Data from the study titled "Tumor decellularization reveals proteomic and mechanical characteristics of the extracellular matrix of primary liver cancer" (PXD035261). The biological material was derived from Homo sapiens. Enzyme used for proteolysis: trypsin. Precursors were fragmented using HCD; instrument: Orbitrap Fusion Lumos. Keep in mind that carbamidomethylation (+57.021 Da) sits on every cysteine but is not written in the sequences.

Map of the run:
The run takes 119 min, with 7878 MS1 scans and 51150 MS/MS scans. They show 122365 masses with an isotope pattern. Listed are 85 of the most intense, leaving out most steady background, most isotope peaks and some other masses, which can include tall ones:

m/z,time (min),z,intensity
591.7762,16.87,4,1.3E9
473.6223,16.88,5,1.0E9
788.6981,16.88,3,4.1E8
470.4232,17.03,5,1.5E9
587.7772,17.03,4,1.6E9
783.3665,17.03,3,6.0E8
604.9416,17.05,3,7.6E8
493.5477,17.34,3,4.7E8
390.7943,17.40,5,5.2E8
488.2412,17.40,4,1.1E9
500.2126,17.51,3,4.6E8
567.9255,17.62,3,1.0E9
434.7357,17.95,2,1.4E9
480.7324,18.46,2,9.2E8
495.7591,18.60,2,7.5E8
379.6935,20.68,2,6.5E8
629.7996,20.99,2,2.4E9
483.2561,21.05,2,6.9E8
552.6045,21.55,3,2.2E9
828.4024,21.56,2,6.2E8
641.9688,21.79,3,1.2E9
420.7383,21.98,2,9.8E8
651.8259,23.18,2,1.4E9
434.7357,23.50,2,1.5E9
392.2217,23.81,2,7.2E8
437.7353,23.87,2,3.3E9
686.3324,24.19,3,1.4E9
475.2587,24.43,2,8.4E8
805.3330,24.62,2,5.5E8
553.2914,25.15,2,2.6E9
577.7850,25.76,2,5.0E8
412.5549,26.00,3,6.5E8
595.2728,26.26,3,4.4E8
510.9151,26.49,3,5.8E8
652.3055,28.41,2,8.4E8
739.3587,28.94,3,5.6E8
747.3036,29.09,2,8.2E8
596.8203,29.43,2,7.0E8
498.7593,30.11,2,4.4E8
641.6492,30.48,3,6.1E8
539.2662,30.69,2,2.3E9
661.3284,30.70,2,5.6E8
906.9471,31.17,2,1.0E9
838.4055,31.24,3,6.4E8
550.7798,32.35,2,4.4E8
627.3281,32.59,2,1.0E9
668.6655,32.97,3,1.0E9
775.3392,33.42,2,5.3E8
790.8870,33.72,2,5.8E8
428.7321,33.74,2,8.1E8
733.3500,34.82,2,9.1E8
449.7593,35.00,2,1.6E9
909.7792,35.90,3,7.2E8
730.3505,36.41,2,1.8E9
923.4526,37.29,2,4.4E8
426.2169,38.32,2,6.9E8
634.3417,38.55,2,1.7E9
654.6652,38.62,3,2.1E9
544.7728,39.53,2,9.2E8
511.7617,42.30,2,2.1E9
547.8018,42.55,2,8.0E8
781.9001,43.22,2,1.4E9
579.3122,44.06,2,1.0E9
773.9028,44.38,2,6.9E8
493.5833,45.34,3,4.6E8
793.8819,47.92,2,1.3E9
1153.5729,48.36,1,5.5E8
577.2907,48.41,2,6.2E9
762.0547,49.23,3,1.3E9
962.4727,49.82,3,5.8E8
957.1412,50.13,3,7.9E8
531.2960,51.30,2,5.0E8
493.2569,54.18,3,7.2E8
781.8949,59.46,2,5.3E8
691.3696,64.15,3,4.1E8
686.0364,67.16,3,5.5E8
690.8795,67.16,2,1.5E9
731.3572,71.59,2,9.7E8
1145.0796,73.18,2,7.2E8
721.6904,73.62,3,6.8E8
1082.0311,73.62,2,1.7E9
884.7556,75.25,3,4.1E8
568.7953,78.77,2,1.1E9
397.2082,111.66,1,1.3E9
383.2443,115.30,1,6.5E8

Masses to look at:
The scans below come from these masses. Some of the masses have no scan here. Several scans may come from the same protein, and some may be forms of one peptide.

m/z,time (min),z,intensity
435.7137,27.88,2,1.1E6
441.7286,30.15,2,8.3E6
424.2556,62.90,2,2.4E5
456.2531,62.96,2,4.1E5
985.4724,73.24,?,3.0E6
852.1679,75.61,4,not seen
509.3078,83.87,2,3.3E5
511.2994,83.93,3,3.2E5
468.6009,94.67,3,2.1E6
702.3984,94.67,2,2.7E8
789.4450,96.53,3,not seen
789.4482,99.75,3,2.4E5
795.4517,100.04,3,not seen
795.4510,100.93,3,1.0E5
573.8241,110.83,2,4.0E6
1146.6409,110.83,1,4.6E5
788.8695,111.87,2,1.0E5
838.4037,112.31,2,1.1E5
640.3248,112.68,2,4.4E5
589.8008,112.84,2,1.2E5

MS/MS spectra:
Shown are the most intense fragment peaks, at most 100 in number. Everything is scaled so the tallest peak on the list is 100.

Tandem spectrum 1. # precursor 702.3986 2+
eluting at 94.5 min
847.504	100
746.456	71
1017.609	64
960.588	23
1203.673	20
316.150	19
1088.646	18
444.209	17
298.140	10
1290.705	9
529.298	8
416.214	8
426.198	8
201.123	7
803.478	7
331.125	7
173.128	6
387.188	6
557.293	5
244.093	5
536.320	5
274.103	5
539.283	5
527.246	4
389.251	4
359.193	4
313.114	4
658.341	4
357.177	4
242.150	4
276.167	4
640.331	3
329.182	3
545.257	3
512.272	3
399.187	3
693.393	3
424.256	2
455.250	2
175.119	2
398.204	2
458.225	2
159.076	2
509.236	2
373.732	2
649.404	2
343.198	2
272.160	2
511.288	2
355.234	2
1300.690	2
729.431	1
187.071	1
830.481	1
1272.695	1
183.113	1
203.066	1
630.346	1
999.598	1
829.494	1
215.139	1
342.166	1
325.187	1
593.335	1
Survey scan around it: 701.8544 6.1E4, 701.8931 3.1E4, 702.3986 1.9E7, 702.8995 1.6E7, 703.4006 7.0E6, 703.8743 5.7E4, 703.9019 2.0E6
Peak identities: 159.076 = int. DA-CO | 173.128 = a2 | 175.119 = y1 | 183.113 = b2-H2O | 187.071 = int. DA | 201.123 = b2 | 203.066 = int. SD | 215.139 = int. IT | 242.150 = int. AGI | 244.093 = int. DAG | 272.160 = int. GIT | 274.103 = int. SDA | 276.167 = y2 | 298.140 = b3-H2O | 316.150 = b3 | 331.125 = int. SDAG | 343.198 = int. AGIT | 357.177 = int. DAGI | 359.193 = a4 | 373.732 = y6²⁺ | 387.188 = b4 | 389.251 = y3 | 416.214 = a5 | 424.256 = y7²⁺ | 426.198 = b5-H2O | 444.209 = b5 | 529.298 = a6 | 536.320 = y4 | 539.283 = b6-H2O | 557.293 = b6 | 593.335 = y11-H2O²⁺ | 630.346 = a7 | 640.331 = b7-H2O | 649.404 = y5 | 658.341 = b7 | 693.393 = precursor-H2O²⁺ | 729.431 = y6-NH3 | 746.456 = y6 | 829.494 = y7-H2O | 830.481 = y7-NH3 | 847.504 = y7 | 960.588 = y8 | 999.598 = y9-H2O | 1017.609 = y9 | 1088.646 = y10 | 1203.673 = y11 | 1272.695 = y12-H2O | 1290.705 = y12
Top hit: LSDAGITPLFLTR (0.99)
From: Collagen alpha-3(VI) chain (COL6A3, P12111)

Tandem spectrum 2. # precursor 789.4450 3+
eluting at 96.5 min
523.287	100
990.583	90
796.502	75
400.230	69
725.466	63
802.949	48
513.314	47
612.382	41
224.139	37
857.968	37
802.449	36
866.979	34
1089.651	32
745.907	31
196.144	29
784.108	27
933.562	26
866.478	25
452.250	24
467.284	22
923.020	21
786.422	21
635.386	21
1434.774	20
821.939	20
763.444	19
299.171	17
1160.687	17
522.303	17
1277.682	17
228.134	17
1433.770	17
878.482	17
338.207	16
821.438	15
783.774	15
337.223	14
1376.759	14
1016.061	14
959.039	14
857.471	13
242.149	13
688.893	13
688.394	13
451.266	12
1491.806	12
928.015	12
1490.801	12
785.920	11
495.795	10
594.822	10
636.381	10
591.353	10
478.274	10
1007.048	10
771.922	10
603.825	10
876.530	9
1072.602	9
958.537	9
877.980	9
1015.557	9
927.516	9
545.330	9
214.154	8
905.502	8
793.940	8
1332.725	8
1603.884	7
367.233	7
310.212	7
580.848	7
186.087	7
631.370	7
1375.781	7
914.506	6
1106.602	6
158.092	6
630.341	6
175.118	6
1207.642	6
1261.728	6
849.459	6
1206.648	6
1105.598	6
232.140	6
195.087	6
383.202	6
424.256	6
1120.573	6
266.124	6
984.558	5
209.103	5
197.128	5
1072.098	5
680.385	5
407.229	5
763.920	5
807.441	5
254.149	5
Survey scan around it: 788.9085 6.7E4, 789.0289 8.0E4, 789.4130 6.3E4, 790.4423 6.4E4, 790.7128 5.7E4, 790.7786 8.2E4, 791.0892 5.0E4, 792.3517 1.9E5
Peak identities: 158.092 = y1-NH3 | 175.118 = y1 | 186.087 = int. NA | 195.087 = int. GH | 197.128 = a2 | 209.103 = int. HA | 214.154 = int. LQ-CO | 228.134 = int. IN | 232.140 = y2 | 242.149 = int. LQ | 266.124 = int. GHA | 299.171 = int. INA | 310.212 = a3 | 338.207 = b3 | 383.202 = y4-NH3 | 400.230 = y4 | 424.256 = a4 | 452.250 = b4 | 467.284 = y9²⁺ | 495.795 = y10²⁺ | 513.314 = y5 | 523.287 = b5 | 545.330 = y11²⁺ | 580.848 = y12²⁺ | 612.382 = y6 | 631.370 = y13²⁺ | 688.394 = y14²⁺ | 688.893 = y14²⁺+i | 725.466 = y7 | 783.774 = precursor-NH3³⁺ | 784.108 = precursor-NH3³⁺+i | 785.920 = b15²⁺ | 786.422 = b15²⁺+i | 796.502 = y8 | 821.438 = b16²⁺ | 821.939 = b16²⁺+i | 857.471 = y17-NH3²⁺ | 877.980 = b17²⁺ | 878.482 = b17²⁺+i | 927.516 = b18²⁺ | 928.015 = b18²⁺+i | 933.562 = y9 | 990.583 = y10 | 1089.651 = y11 | 1105.598 = b10 | 1106.602 = b10+i | 1160.687 = y12 | 1206.648 = b11 | 1207.642 = b11+i | 1261.728 = y13 | 1277.682 = b12 | 1375.781 = y14 | 1376.759 = b13 | 1433.770 = b14 | 1434.774 = b14+i
Top hit: (pyro)-QLINALQINNTAVGHALVLPAGR (0.99)
From: Collagen alpha-3(VI) chain (COL6A3, P12111)

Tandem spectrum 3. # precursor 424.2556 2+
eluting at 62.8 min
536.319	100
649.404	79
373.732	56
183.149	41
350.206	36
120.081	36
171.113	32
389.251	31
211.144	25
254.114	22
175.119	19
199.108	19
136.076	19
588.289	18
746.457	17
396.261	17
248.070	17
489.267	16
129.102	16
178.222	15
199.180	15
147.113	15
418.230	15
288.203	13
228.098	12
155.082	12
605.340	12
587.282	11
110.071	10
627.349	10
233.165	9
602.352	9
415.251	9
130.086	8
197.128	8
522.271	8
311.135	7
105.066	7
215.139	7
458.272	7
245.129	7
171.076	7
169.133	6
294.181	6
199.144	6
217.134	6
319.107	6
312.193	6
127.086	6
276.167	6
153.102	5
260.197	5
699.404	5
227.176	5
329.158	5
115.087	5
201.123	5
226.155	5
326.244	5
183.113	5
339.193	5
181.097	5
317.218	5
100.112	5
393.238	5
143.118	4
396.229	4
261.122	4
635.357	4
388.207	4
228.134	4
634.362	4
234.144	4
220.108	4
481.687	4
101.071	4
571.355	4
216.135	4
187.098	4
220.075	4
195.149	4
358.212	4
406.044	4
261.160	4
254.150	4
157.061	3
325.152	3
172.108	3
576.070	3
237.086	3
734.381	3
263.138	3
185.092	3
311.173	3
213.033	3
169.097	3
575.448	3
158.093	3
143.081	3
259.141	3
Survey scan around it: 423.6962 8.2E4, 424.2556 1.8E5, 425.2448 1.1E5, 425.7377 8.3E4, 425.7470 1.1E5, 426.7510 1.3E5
Relative to scan 1, the neutral mass is about 556.29 Da lighter. Recurring here: scan 1's y1, y2, y3, y4, y5, y6 and y6²⁺.
Peak identities: 120.081 = imm(F) | 158.093 = y1-NH3 | 171.113 = a2 | 175.119 = y1 | 181.097 = b2-H2O | 199.108 = b2 | 259.141 = y2-NH3 | 276.167 = y2 | 294.181 = b3-H2O | 312.193 = b3 | 358.212 = int. PLF | 373.732 = y6²⁺ | 389.251 = y3 | 415.251 = precursor-H2O²⁺ | 536.319 = y4 | 649.404 = y5 | 746.457 = y6
Top hit: TPLFLTR (0.99)
From: Collagen alpha-3(VI) chain (COL6A3, P12111)

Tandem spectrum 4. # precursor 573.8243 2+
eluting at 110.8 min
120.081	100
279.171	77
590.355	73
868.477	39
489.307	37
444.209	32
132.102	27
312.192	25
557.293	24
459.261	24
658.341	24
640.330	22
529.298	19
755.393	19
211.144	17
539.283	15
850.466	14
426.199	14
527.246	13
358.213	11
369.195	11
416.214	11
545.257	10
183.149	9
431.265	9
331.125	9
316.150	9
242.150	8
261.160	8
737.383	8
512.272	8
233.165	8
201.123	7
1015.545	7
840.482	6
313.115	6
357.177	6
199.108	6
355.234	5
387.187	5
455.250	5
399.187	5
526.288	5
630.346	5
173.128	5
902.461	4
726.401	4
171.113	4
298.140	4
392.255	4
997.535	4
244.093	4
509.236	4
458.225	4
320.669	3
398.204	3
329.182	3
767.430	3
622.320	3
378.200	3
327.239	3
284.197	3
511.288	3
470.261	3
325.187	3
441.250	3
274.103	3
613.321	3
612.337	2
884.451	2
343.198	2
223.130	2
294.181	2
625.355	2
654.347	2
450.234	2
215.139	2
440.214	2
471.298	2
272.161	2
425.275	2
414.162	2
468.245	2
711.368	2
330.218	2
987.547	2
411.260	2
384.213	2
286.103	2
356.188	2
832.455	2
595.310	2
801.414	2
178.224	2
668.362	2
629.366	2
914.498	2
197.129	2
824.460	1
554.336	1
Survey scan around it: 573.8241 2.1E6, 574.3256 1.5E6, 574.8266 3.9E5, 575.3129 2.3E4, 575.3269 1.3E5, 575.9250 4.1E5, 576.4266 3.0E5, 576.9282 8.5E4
Relative to scan 1, the neutral mass is about 257.15 Da lighter. The peaks in common include that scan's b2, b3, b4, b5, b6 and b7. Moved by the same mass: that scan's y3 to 132.102 (y1 here), y4 to 279.171 (y2 here), y5 to 392.255 (y3 here), y6 to 489.307 (y4 here), y7 to 590.355 (y5 here).
Peak identities: 120.081 = imm(F) | 132.102 = y1 | 171.113 = int. GI | 173.128 = a2 | 183.149 = int. PL-CO | 197.129 = int. IT-H2O | 199.108 = int. TP | 201.123 = b2 | 211.144 = int. PL | 215.139 = int. IT | 242.150 = int. AGI | 244.093 = int. DAG | 261.160 = y2-H2O | 272.161 = int. GIT | 274.103 = int. SDA | 279.171 = y2 | 294.181 = int. ITP-H2O | 298.140 = b3-H2O | 312.192 = int. ITP | 316.150 = b3 | 331.125 = int. SDAG | 343.198 = int. AGIT | 357.177 = int. DAGI | 358.213 = int. PLF | 387.187 = b4 | 392.255 = y3 | 416.214 = a5 | 425.275 = int. ITPL | 426.199 = b5-H2O | 444.209 = b5 | 459.261 = int. TPLF | 471.298 = y4-H2O | 489.307 = y4 | 529.298 = a6 | 539.283 = b6-H2O | 557.293 = b6 | 590.355 = y5 | 630.346 = a7 | 640.330 = b7-H2O | 658.341 = b7 | 737.383 = b8-H2O | 755.393 = b8 | 840.482 = a9 | 850.466 = b9-H2O | 868.477 = b9 | 987.547 = a10 | 997.535 = b10-H2O | 1015.545 = b10
Top hit: LSDAGITPLFL (0.99)
From: Collagen alpha-3(VI) chain (COL6A3, P12111)

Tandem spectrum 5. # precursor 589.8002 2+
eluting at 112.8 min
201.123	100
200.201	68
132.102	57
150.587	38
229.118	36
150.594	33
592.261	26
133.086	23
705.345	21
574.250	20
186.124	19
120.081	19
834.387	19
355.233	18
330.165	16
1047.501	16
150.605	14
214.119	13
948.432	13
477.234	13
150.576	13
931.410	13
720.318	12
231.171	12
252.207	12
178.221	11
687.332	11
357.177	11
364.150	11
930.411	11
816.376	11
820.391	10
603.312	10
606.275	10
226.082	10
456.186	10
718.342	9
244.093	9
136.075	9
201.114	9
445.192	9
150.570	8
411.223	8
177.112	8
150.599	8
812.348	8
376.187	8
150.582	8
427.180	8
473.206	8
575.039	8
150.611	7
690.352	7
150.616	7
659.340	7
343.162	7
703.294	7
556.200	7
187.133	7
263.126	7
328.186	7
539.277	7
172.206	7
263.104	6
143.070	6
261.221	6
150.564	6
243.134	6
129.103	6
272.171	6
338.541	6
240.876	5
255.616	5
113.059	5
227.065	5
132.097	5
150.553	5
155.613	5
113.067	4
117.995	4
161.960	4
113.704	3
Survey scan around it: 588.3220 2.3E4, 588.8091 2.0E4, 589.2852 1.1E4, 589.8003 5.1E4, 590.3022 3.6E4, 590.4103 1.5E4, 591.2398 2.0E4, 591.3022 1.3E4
Peak identities: 120.081 = imm(F) | 132.102 = y1 | 201.123 = a2 | 229.118 = b2 | 231.171 = y2 | 328.186 = y3-NH3 | 330.165 = b3 | 343.162 = int. ENV | 357.177 = int. LEN | 364.150 = int. TDF | 376.187 = int. DFL | 427.180 = b4-H2O | 445.192 = b4 | 477.234 = int. LTDF | 574.250 = b5-H2O | 592.261 = b5 | 687.332 = b6-H2O | 705.345 = b6 | 816.376 = b7-H2O | 834.387 = b7 | 930.411 = b8-H2O | 931.410 = b8-NH3 | 948.432 = b8 | 1047.501 = b9
Top hit: DLTDFLENVL (0.99)
From: Collagen alpha-3(VI) chain (COL6A3, P12111)

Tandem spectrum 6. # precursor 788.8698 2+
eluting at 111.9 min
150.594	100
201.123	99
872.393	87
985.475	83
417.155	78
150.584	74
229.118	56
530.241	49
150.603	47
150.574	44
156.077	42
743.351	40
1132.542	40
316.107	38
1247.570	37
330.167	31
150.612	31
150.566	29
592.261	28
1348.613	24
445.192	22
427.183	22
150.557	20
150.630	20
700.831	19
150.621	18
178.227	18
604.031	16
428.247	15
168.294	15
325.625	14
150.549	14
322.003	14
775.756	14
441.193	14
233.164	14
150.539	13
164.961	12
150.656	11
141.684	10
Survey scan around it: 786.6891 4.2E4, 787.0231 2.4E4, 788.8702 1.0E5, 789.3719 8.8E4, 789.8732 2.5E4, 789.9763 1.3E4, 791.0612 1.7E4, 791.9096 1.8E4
Compared with scan 5, the neutral mass is about 398.14 Da heavier. The peaks in common include that scan's b2, b3, b4 and b5. Moved by the same mass: that scan's y1 to 530.241 (y4 here).
Peak identities: 156.077 = y1 | 201.123 = a2 | 229.118 = b2 | 316.107 = y2 | 330.167 = b3 | 417.155 = y3 | 427.183 = b4-H2O | 428.247 = int. NVLT | 445.192 = b4 | 530.241 = y4 | 592.261 = b5 | 743.351 = y6 | 872.393 = y7 | 985.475 = y8 | 1132.542 = y9 | 1247.570 = y10 | 1348.613 = y11
Top hit: DLTDFLENVLTCH (0.99)
From: Collagen alpha-3(VI) chain (COL6A3, P12111)

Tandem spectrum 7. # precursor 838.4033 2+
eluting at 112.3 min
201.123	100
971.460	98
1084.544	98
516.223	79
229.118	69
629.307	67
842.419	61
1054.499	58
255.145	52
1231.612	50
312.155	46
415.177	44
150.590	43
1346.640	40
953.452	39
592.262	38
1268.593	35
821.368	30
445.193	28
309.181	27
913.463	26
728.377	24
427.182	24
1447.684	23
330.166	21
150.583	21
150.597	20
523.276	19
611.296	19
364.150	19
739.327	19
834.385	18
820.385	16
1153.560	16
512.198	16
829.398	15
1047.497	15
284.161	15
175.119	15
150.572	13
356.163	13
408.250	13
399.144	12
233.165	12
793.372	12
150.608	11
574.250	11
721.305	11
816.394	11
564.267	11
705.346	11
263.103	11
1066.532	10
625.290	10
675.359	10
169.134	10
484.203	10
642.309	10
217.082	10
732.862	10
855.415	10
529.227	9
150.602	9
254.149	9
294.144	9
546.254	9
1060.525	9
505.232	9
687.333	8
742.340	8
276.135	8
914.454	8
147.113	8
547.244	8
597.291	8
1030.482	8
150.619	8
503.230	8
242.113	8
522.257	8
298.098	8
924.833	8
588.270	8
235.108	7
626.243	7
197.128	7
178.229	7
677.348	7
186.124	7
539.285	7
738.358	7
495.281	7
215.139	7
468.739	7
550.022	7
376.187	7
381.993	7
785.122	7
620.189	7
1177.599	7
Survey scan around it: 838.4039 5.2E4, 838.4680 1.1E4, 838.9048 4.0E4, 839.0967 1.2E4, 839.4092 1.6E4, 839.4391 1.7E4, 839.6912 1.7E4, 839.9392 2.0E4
Against scan 6, the neutral mass is about 99.07 Da heavier. Shared peaks include that scan's b2, b3, b4 and b5. Moved by the same mass: that scan's y1 to 255.145 (y2 here), y2 to 415.177 (y3 here), y3 to 516.223 (y4 here), y4 to 629.307 (y5 here), y6 to 842.419 (y7 here).
Peak identities: 197.128 = int. LT-H2O | 201.123 = a2 | 215.139 = int. LT | 217.082 = int. TD | 229.118 = b2 | 235.108 = int. DF-CO | 255.145 = y2 | 263.103 = int. DF | 298.098 = int. CH | 312.155 = b3-H2O | 330.166 = b3 | 364.150 = int. TDF | 376.187 = int. DFL | 399.144 = int. TCH | 415.177 = y3 | 427.182 = b4-H2O | 445.193 = b4 | 505.232 = int. DFLE | 516.223 = y4 | 564.267 = a5 | 574.250 = b5-H2O | 592.262 = b5 | 611.296 = y5-H2O | 629.307 = y5 | 677.348 = a6 | 687.333 = b6-H2O | 705.346 = b6 | 728.377 = y6 | 829.398 = precursor-H2O²⁺ | 834.385 = b7 | 842.419 = y7 | 953.452 = y8-H2O | 971.460 = y8 | 1047.497 = b9 | 1066.532 = y9-H2O | 1084.544 = y9 | 1231.612 = y10 | 1346.640 = y11 | 1447.684 = y12
Top hit: DLTDFLENVLTCHV (0.99)
From: Collagen alpha-3(VI) chain (COL6A3, P12111)

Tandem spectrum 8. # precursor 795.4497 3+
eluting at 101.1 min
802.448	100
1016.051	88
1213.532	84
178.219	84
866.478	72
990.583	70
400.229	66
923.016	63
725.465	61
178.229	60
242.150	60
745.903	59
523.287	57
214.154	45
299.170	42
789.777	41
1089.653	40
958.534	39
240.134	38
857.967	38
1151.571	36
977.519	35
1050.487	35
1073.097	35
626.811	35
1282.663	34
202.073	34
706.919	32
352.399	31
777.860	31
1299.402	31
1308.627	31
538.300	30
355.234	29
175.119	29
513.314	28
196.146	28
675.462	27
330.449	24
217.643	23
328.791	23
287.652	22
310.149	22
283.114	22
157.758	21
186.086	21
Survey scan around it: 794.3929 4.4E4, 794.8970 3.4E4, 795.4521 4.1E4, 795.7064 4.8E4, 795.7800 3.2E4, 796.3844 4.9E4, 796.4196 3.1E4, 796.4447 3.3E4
Against scan 2, the neutral mass is about 18.01 Da heavier. Shared peaks include scan 2's y1, y4, y5, y7, y10 and y11.
Peak identities: 175.119 = y1 | 186.086 = int. NA | 214.154 = a2 | 242.150 = b2 | 299.170 = int. INA | 355.234 = b3 | 400.229 = y4 | 513.314 = y5 | 523.287 = b5-NH3 | 725.465 = y7 | 745.903 = y15²⁺ | 789.777 = precursor-NH3³⁺ | 802.448 = y16²⁺ | 857.967 = y17-NH3²⁺ | 866.478 = y17²⁺ | 923.016 = y18²⁺ | 958.534 = y19²⁺ | 990.583 = y10 | 1089.653 = y11
Top hit: QLINALQINN(deam)TAVGHALVLPAGR (0.50) / QLINALQIN(deam)NTAVGHALVLPAGR (0.45)
Too few site-determining ions to place the modification firmly.
From: Collagen alpha-3(VI) chain (COL6A3, P12111)

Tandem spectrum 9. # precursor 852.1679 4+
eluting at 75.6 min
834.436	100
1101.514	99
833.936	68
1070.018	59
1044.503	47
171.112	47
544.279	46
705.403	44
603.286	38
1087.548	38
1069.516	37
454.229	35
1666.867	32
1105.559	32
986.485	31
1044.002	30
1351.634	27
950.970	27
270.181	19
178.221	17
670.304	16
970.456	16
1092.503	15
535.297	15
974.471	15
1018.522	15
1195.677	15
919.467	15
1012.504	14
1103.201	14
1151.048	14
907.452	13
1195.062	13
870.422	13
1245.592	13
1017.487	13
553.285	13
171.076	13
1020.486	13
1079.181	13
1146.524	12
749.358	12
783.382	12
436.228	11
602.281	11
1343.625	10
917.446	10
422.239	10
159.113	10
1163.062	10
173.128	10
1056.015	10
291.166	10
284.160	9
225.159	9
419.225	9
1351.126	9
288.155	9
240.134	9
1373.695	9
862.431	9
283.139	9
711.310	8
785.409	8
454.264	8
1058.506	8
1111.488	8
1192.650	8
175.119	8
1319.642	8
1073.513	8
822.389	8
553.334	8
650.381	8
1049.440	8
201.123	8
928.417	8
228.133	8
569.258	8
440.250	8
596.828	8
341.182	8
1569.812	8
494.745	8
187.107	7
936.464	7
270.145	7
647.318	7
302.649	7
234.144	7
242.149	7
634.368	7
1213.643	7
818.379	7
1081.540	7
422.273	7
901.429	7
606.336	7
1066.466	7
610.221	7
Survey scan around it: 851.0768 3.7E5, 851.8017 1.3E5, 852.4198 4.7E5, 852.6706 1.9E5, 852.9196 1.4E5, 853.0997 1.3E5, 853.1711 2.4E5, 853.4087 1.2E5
Peak identities: 159.113 = int. SV-CO | 171.112 = b2 | 173.128 = int. SL-CO | 187.107 = int. SV | 201.123 = int. SL | 228.133 = int. VQ | 234.144 = y2 | 270.181 = b3 | 291.166 = y3 | 422.273 = int. PPVK | 436.228 = int. VQHA | 454.229 = y4 | 544.279 = b11-H2O²⁺ | 553.285 = b11²⁺ | 553.334 = int. PVKVE | 569.258 = y5 | 634.368 = b6 | 670.304 = y6 | 705.403 = b7 | 783.382 = y7 | 785.409 = y14²⁺ | 833.936 = y15²⁺ | 834.436 = y15²⁺+i | 870.422 = y8 | 907.452 = y16²⁺ | 950.970 = y17²⁺ | 970.456 = y27³⁺ | 986.485 = y18²⁺ | 1017.487 = y9 | 1018.522 = b10 | 1044.002 = y19²⁺ | 1044.503 = y19²⁺+i | 1069.516 = y20-CH4SO²⁺ | 1070.018 = y20-CH4SO²⁺+i | 1079.181 = y30³⁺ | 1087.548 = b11-H2O | 1092.503 = y20-H2O²⁺ | 1101.514 = y20²⁺ | 1105.559 = b11 | 1146.524 = y10 | 1151.048 = y21²⁺ | 1245.592 = y11 | 1319.642 = b13 | 1351.126 = y25²⁺ | 1351.634 = y25²⁺+i | 1373.695 = y12 | 1569.812 = y14 | 1666.867 = y15
Top hit: VAVVQHAPSESVDN(deam)ASM(ox)PPVKVEFSLTDYGSK (0.99)
From: Collagen alpha-3(VI) chain (COL6A3, P12111)

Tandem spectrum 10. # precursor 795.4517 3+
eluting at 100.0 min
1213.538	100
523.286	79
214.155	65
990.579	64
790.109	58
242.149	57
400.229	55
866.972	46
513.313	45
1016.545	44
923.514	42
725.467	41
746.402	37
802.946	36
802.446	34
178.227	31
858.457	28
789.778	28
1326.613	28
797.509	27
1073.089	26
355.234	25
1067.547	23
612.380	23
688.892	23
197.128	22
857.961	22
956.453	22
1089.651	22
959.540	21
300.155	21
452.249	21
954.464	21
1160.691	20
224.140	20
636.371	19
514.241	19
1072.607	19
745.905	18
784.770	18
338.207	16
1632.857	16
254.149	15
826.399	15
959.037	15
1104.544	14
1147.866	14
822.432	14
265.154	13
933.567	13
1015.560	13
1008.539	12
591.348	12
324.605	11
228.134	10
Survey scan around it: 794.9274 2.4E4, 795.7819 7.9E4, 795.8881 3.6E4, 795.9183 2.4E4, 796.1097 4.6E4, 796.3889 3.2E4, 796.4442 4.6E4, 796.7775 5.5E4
Against scan 2, the neutral mass is about 18.02 Da heavier. Recurring here: that scan's y4, y5, y6, y7, y9, y10, y11 and y12.
Peak identities: 214.155 = a2 | 224.140 = b2-H2O | 228.134 = int. IN | 242.149 = b2 | 338.207 = b3-NH3 | 355.234 = b3 | 400.229 = y4 | 452.249 = b4-NH3 | 513.313 = y5 | 523.286 = b5-NH3 | 612.380 = y6 | 636.371 = b6-NH3 | 688.892 = y14²⁺ | 725.467 = y7 | 745.905 = y15²⁺ | 789.778 = precursor-NH3³⁺ | 790.109 = precursor-NH3³⁺+i | 802.446 = y16²⁺ | 802.946 = y16²⁺+i | 857.961 = y17-NH3²⁺ | 858.457 = y17-NH3²⁺+i | 933.567 = y9 | 990.579 = y10 | 1015.560 = y20²⁺ | 1089.651 = y11 | 1160.691 = y12
Top hit: QLINALQINN(deam)TAVGHALVLPAGR (0.65) / QLINALQIN(deam)NTAVGHALVLPAGR (0.30)
Too few site-determining ions to place the modification firmly.
From: Collagen alpha-3(VI) chain (COL6A3, P12111)

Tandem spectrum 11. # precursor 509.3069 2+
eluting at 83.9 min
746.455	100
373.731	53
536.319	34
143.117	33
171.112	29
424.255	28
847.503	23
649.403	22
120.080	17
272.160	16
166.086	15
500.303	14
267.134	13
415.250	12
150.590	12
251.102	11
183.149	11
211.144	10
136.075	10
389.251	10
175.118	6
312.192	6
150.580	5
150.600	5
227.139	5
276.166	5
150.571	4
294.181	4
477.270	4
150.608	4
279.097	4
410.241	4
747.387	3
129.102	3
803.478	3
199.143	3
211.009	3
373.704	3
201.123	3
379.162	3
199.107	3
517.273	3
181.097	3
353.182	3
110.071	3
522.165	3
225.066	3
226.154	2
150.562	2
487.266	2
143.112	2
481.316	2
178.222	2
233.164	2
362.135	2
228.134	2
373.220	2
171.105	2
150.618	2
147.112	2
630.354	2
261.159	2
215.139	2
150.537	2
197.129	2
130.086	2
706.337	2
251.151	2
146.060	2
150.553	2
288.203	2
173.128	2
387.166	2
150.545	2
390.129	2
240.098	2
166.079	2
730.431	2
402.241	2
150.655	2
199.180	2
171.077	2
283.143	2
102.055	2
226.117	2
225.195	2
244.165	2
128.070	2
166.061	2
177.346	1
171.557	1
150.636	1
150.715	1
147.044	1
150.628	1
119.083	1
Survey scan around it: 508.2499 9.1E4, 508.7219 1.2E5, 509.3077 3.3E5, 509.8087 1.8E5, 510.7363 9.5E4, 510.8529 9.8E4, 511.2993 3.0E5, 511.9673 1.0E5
Against scan 3, this peptide measures about 170.10 Da heavier. Shared peaks include that scan's y1, y2, y3, y4, y5, y6 and y6²⁺.
Peak identities: 120.080 = imm(F) | 143.117 = a2 | 171.112 = b2 | 175.118 = y1 | 181.097 = int. TP-H2O | 183.149 = int. PL-CO | 197.129 = int. IT-H2O | 199.107 = int. TP | 211.144 = int. PL | 215.139 = int. IT | 233.164 = int. LF-CO | 244.165 = a3 | 261.159 = int. LF | 272.160 = b3 | 276.166 = y2 | 294.181 = int. ITP-H2O | 312.192 = int. ITP | 373.731 = y6²⁺ | 389.251 = y3 | 415.250 = y7-H2O²⁺ | 424.255 = y7²⁺ | 500.303 = precursor-H2O²⁺ | 536.319 = y4 | 649.403 = y5 | 746.455 = y6 | 847.503 = y7
Top hit: GITPLFLTR (0.99)
From: Collagen alpha-3(VI) chain (COL6A3, P12111)

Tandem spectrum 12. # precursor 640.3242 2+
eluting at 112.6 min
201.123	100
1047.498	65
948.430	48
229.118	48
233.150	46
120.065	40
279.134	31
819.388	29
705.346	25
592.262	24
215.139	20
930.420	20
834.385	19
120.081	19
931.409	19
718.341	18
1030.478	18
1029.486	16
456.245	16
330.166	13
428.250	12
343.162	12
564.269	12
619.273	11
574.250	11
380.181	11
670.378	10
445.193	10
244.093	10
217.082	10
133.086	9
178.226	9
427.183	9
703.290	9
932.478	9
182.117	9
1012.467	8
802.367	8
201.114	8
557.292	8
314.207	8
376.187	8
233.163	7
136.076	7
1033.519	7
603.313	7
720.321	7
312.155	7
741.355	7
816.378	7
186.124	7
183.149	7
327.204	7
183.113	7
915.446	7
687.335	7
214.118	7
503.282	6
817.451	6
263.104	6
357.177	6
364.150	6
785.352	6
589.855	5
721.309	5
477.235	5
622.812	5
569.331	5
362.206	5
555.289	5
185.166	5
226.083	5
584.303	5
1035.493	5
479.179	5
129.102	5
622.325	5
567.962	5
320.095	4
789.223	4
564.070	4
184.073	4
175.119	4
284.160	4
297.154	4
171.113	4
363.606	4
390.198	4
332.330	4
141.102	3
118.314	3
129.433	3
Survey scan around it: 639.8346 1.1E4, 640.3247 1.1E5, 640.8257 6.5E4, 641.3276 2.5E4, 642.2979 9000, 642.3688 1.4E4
Against scan 5, this peptide measures about 101.05 Da heavier. Recurring here: that scan's b2, b3, b4, b5, b6, b7, b8 and b9. Shifted by that mass: that scan's y1 to 233.150 (y2 here).
Peak identities: 120.065 = y1 | 120.081 = imm(F) | 186.124 = int. NV-CO | 201.123 = a2 | 214.118 = int. NV | 215.139 = y2-H2O | 217.082 = int. TD | 226.083 = int. EN-H2O | 229.118 = b2 | 233.150 = y2 | 244.093 = int. EN | 263.104 = int. DF | 312.155 = b3-H2O | 314.207 = y3-H2O | 327.204 = int. NVL | 330.166 = b3 | 343.162 = int. ENV | 357.177 = int. LEN | 364.150 = int. TDF | 376.187 = int. DFL | 427.183 = b4-H2O | 428.250 = y4-H2O | 445.193 = b4 | 456.245 = int. LENV | 477.235 = int. LTDF | 557.292 = y5-H2O | 564.269 = a5 | 574.250 = b5-H2O | 592.262 = b5 | 670.378 = y6-H2O | 687.335 = b6-H2O | 705.346 = b6 | 816.378 = b7-H2O | 817.451 = y7-H2O | 834.385 = b7 | 930.420 = b8-H2O | 931.409 = b8-NH3 | 932.478 = y8-H2O | 948.430 = b8 | 1029.486 = b9-H2O | 1030.478 = b9-NH3 | 1033.519 = y9-H2O | 1047.498 = b9
Top hit: DLTDFLENVLT (0.99)
From: Collagen alpha-3(VI) chain (COL6A3, P12111)

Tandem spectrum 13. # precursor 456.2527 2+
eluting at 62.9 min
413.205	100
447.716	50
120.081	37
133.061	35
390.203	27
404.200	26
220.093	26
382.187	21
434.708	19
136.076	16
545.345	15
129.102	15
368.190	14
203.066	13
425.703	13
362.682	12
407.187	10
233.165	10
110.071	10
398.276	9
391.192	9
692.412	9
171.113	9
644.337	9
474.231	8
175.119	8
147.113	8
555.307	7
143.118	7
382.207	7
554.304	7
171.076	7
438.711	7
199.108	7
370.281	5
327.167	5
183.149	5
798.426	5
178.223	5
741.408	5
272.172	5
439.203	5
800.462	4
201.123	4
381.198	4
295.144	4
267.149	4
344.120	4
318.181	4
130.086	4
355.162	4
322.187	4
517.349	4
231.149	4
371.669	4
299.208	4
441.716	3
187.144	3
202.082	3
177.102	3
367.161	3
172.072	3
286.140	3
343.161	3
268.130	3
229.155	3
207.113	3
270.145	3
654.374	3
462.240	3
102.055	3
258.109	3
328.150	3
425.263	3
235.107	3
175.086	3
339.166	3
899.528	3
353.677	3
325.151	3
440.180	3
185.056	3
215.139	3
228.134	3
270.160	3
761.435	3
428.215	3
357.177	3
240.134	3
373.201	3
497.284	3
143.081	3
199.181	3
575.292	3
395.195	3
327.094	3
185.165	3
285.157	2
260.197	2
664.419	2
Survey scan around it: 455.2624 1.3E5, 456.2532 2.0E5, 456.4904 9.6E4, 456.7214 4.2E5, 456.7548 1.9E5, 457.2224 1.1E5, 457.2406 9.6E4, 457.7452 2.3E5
Peak identities: 120.081 = imm(F) | 133.061 = y1 | 202.082 = y2-H2O | 203.066 = y2-NH3 | 220.093 = y2 | 299.208 = b3 | 367.161 = y3 | 370.281 = a4 | 398.276 = b4 | 517.349 = a5 | 545.345 = b5 | 664.419 = a6 | 692.412 = b6 | 761.435 = b7-H2O
Top hit: KVAVFFSN (0.95)
From: Collagen alpha-3(VI) chain (COL6A3, P12111)

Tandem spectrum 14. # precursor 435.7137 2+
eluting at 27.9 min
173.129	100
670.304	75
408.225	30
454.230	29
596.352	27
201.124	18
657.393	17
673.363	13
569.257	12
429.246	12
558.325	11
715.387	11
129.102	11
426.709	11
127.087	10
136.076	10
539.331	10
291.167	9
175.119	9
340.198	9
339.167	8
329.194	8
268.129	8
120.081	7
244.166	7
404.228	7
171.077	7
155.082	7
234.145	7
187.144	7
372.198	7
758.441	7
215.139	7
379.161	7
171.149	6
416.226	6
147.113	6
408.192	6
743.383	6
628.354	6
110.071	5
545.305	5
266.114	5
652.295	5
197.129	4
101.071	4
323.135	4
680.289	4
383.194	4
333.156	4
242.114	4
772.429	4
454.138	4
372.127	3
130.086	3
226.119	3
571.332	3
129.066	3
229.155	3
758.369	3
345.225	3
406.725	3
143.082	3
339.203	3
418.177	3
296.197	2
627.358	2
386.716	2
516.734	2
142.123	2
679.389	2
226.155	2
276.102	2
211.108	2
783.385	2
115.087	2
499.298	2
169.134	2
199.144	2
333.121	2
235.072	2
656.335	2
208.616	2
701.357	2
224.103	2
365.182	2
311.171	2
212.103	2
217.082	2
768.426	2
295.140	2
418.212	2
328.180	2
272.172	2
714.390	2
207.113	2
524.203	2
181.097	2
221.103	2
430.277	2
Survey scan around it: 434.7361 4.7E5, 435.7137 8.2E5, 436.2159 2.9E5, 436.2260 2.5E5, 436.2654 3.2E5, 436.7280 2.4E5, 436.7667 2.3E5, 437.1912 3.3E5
Against scan 9, the neutral mass is about 2535.23 Da lighter. Shared peaks include that scan's y2, y3, y4, y5, y6 and y7.
Peak identities: 129.102 = y1-H2O | 130.086 = y1-NH3 | 136.076 = imm(Y) | 147.113 = y1 | 173.129 = a2 | 201.124 = b2 | 234.145 = y2 | 291.167 = y3 | 383.194 = y7-H2O²⁺ | 426.709 = precursor-H2O²⁺ | 454.230 = y4 | 569.257 = y5 | 652.295 = y6-H2O | 670.304 = y6 | 783.385 = y7
Top hit: SLTDYGSK (0.99)
From: Collagen alpha-3(VI) chain (COL6A3, P12111)

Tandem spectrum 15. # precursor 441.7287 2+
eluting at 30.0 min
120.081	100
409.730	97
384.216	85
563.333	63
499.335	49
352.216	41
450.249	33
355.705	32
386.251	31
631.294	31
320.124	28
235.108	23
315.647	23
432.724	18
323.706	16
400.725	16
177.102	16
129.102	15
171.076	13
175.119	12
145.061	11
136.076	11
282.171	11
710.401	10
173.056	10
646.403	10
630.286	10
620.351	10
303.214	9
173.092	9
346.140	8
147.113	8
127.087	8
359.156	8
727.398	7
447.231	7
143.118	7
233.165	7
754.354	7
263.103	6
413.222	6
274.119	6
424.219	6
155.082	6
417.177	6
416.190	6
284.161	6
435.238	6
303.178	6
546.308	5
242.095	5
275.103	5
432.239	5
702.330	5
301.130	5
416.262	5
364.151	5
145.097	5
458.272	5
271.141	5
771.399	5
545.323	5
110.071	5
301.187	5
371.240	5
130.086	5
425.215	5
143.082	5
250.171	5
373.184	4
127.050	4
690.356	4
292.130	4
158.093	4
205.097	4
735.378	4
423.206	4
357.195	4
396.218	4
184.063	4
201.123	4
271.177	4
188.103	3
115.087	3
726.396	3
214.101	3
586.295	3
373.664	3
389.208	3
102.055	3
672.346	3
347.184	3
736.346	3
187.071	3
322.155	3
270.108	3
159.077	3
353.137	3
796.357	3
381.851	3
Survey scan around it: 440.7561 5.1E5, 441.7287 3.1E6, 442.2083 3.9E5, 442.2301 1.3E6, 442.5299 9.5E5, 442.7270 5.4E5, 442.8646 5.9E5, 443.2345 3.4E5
Peak identities: 120.081 = imm(F) | 129.102 = y1-H2O | 130.086 = y1-NH3 | 145.061 = a2 | 147.113 = y1 | 173.056 = b2 | 250.171 = y4-CH4SO²⁺ | 282.171 = y4²⁺ | 292.130 = a3 | 303.214 = y2 | 320.124 = b3 | 323.706 = y5-CH4SO²⁺ | 352.216 = y6-CH4SO²⁺ | 355.705 = y5²⁺ | 384.216 = y6²⁺ | 386.251 = y3-CH4SO | 409.730 = precursor-CH4SO²⁺ | 432.239 = y3-H2O | 432.724 = precursor-H2O²⁺ | 450.249 = y3 | 499.335 = y4-CH4SO | 545.323 = y4-H2O | 546.308 = y4-NH3 | 563.333 = y4 | 646.403 = y5-CH4SO | 672.346 = b6-CH4SO | 710.401 = y5 | 736.346 = b6
Top hit: N(deam)GFLM(ox)RK (0.99)
From: Collagen alpha-3(VI) chain (COL6A3, P12111)

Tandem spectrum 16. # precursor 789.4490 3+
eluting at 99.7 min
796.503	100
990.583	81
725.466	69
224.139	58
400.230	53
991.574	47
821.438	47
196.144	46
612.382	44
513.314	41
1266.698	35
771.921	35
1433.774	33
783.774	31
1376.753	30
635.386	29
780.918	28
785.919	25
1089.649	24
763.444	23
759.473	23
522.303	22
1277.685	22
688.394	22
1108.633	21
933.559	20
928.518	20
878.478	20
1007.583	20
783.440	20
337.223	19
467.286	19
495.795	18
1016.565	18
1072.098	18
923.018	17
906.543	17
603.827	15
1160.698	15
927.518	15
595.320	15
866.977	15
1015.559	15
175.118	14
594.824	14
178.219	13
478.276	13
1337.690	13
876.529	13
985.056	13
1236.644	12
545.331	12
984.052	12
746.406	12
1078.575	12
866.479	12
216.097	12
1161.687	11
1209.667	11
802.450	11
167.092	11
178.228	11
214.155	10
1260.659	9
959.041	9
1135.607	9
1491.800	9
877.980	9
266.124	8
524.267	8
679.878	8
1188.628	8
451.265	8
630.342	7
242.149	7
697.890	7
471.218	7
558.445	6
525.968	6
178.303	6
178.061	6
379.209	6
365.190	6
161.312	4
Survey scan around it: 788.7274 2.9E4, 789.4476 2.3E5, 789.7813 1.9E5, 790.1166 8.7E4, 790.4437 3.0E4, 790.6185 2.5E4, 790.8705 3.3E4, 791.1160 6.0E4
Same precursor as scan 2, but 3 min later. Shared peaks include that scan's y9, y9²⁺, y10, y10²⁺, y11, y11²⁺, y12 and y14²⁺.
Peak identities: 175.118 = y1 | 214.155 = int. LQ-CO | 216.097 = int. NT | 242.149 = int. LQ | 266.124 = int. GHA | 379.209 = int. GHAL | 400.230 = y4 | 467.286 = y9²⁺ | 495.795 = y10²⁺ | 513.314 = y5 | 545.331 = y11²⁺ | 612.382 = y6 | 679.878 = y14-NH3²⁺ | 688.394 = y14²⁺ | 725.466 = y7 | 783.440 = precursor-H2O³⁺ | 783.774 = precursor-NH3³⁺ | 785.919 = b15²⁺ | 796.503 = y8 | 821.438 = b16²⁺ | 877.980 = b17²⁺ | 927.518 = b18²⁺ | 933.559 = y9 | 984.052 = b19²⁺ | 990.583 = y10 | 1089.649 = y11 | 1160.698 = y12 | 1188.628 = b11-H2O | 1260.659 = b12-NH3 | 1277.685 = b12 | 1376.753 = b13 | 1433.774 = b14
Top hit: (pyro)-QLINALQINNTAVGHALVLPAGR (0.99)
From: Collagen alpha-3(VI) chain (COL6A3, P12111)

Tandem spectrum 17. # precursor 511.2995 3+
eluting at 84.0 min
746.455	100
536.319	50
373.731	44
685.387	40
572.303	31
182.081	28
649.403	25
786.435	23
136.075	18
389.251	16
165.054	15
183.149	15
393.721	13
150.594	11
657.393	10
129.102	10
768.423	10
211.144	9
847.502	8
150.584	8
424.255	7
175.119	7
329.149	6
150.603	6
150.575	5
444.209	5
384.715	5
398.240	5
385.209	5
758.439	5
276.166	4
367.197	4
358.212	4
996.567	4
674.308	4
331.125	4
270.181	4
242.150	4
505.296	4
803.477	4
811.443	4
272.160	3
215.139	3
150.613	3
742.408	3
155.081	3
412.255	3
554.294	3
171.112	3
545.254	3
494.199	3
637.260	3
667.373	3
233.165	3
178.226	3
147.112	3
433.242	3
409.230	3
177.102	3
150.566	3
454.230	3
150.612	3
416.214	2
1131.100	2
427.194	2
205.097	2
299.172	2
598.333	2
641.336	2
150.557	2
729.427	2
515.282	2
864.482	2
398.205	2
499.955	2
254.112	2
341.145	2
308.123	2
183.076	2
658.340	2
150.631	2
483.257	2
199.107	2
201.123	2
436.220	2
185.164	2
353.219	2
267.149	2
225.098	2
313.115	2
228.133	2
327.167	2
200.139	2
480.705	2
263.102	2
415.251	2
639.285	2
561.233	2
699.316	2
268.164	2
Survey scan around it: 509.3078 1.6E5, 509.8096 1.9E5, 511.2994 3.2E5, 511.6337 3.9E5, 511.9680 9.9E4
Relative to scan 1, the neutral mass is about 128.09 Da heavier. Shared peaks include that scan's y2, y3, y4, y5, y6, y6²⁺, y7 and y7²⁺. Shifted by that mass: that scan's b4 to 515.282 (b5 here), b5 to 572.303 (b6 here), b6 to 685.387 (b7 here), b7 to 786.435 (b8 here).
Peak identities: 171.112 = int. GI | 175.119 = y1 | 183.149 = int. PL-CO | 199.107 = int. TP | 201.123 = int. LS | 211.144 = int. PL | 215.139 = int. IT | 242.150 = int. AGI | 272.160 = int. GIT | 276.166 = y2 | 331.125 = int. SDAG | 358.212 = int. PLF | 373.731 = y6²⁺ | 384.715 = b8-H2O²⁺ | 385.209 = b8-NH3²⁺ | 389.251 = y3 | 393.721 = b8²⁺ | 415.251 = y7-H2O²⁺ | 424.255 = y7²⁺ | 433.242 = b9-H2O²⁺ | 505.296 = precursor-H2O³⁺ | 515.282 = b5 | 536.319 = y4 | 554.294 = b6-H2O | 572.303 = b6 | 649.403 = y5 | 657.393 = a7 | 667.373 = b7-H2O | 685.387 = b7 | 729.427 = y6-NH3 | 746.455 = y6 | 758.439 = a8 | 768.423 = b8-H2O | 786.435 = b8 | 847.502 = y7 | 996.567 = b10
Top hit: KLSDAGITPLFLTR (0.99)
From: Collagen alpha-3(VI) chain (COL6A3, P12111)

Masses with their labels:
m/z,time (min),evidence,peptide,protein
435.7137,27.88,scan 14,SLTDYGSK,COL6A3
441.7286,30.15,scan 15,N(deam)GFLM(ox)RK,COL6A3
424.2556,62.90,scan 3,TPLFLTR,COL6A3
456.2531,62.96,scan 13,KVAVFFSN,COL6A3
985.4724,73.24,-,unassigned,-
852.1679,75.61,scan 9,VAVVQHAPSESVDN(deam)ASM(ox)PPVKVEFSLTDYGSK,COL6A3
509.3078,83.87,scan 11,GITPLFLTR,COL6A3
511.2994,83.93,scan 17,KLSDAGITPLFLTR,COL6A3
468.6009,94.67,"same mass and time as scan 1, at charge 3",LSDAGITPLFLTR,COL6A3
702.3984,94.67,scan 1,LSDAGITPLFLTR,COL6A3
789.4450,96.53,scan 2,(pyro)-QLINALQINNTAVGHALVLPAGR,COL6A3
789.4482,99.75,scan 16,(pyro)-QLINALQINNTAVGHALVLPAGR,COL6A3
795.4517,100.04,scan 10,QLINALQINN(deam)TAVGHALVLPAGR (site uncertain),COL6A3
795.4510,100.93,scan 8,QLINALQINN(deam)TAVGHALVLPAGR (site uncertain),COL6A3
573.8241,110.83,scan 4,LSDAGITPLFL,COL6A3
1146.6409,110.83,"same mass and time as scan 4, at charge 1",LSDAGITPLFL,COL6A3
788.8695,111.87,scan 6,DLTDFLENVLTCH,COL6A3
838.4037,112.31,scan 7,DLTDFLENVLTCHV,COL6A3
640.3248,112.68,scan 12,DLTDFLENVLT,COL6A3
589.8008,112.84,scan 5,DLTDFLENVL,COL6A3

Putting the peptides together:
- Scans 1, 2, 3, 4, 5, 6, 7, 8, 9, 10, 11, 12, 13, 14, 15, 16 and 17: 14 peptides of Collagen alpha-3(VI) chain (COL6A3, P12111). These scans cover residues 2504-2517, 2532-2545, 2550-2586 and 2664-2695 of its 3177 residues.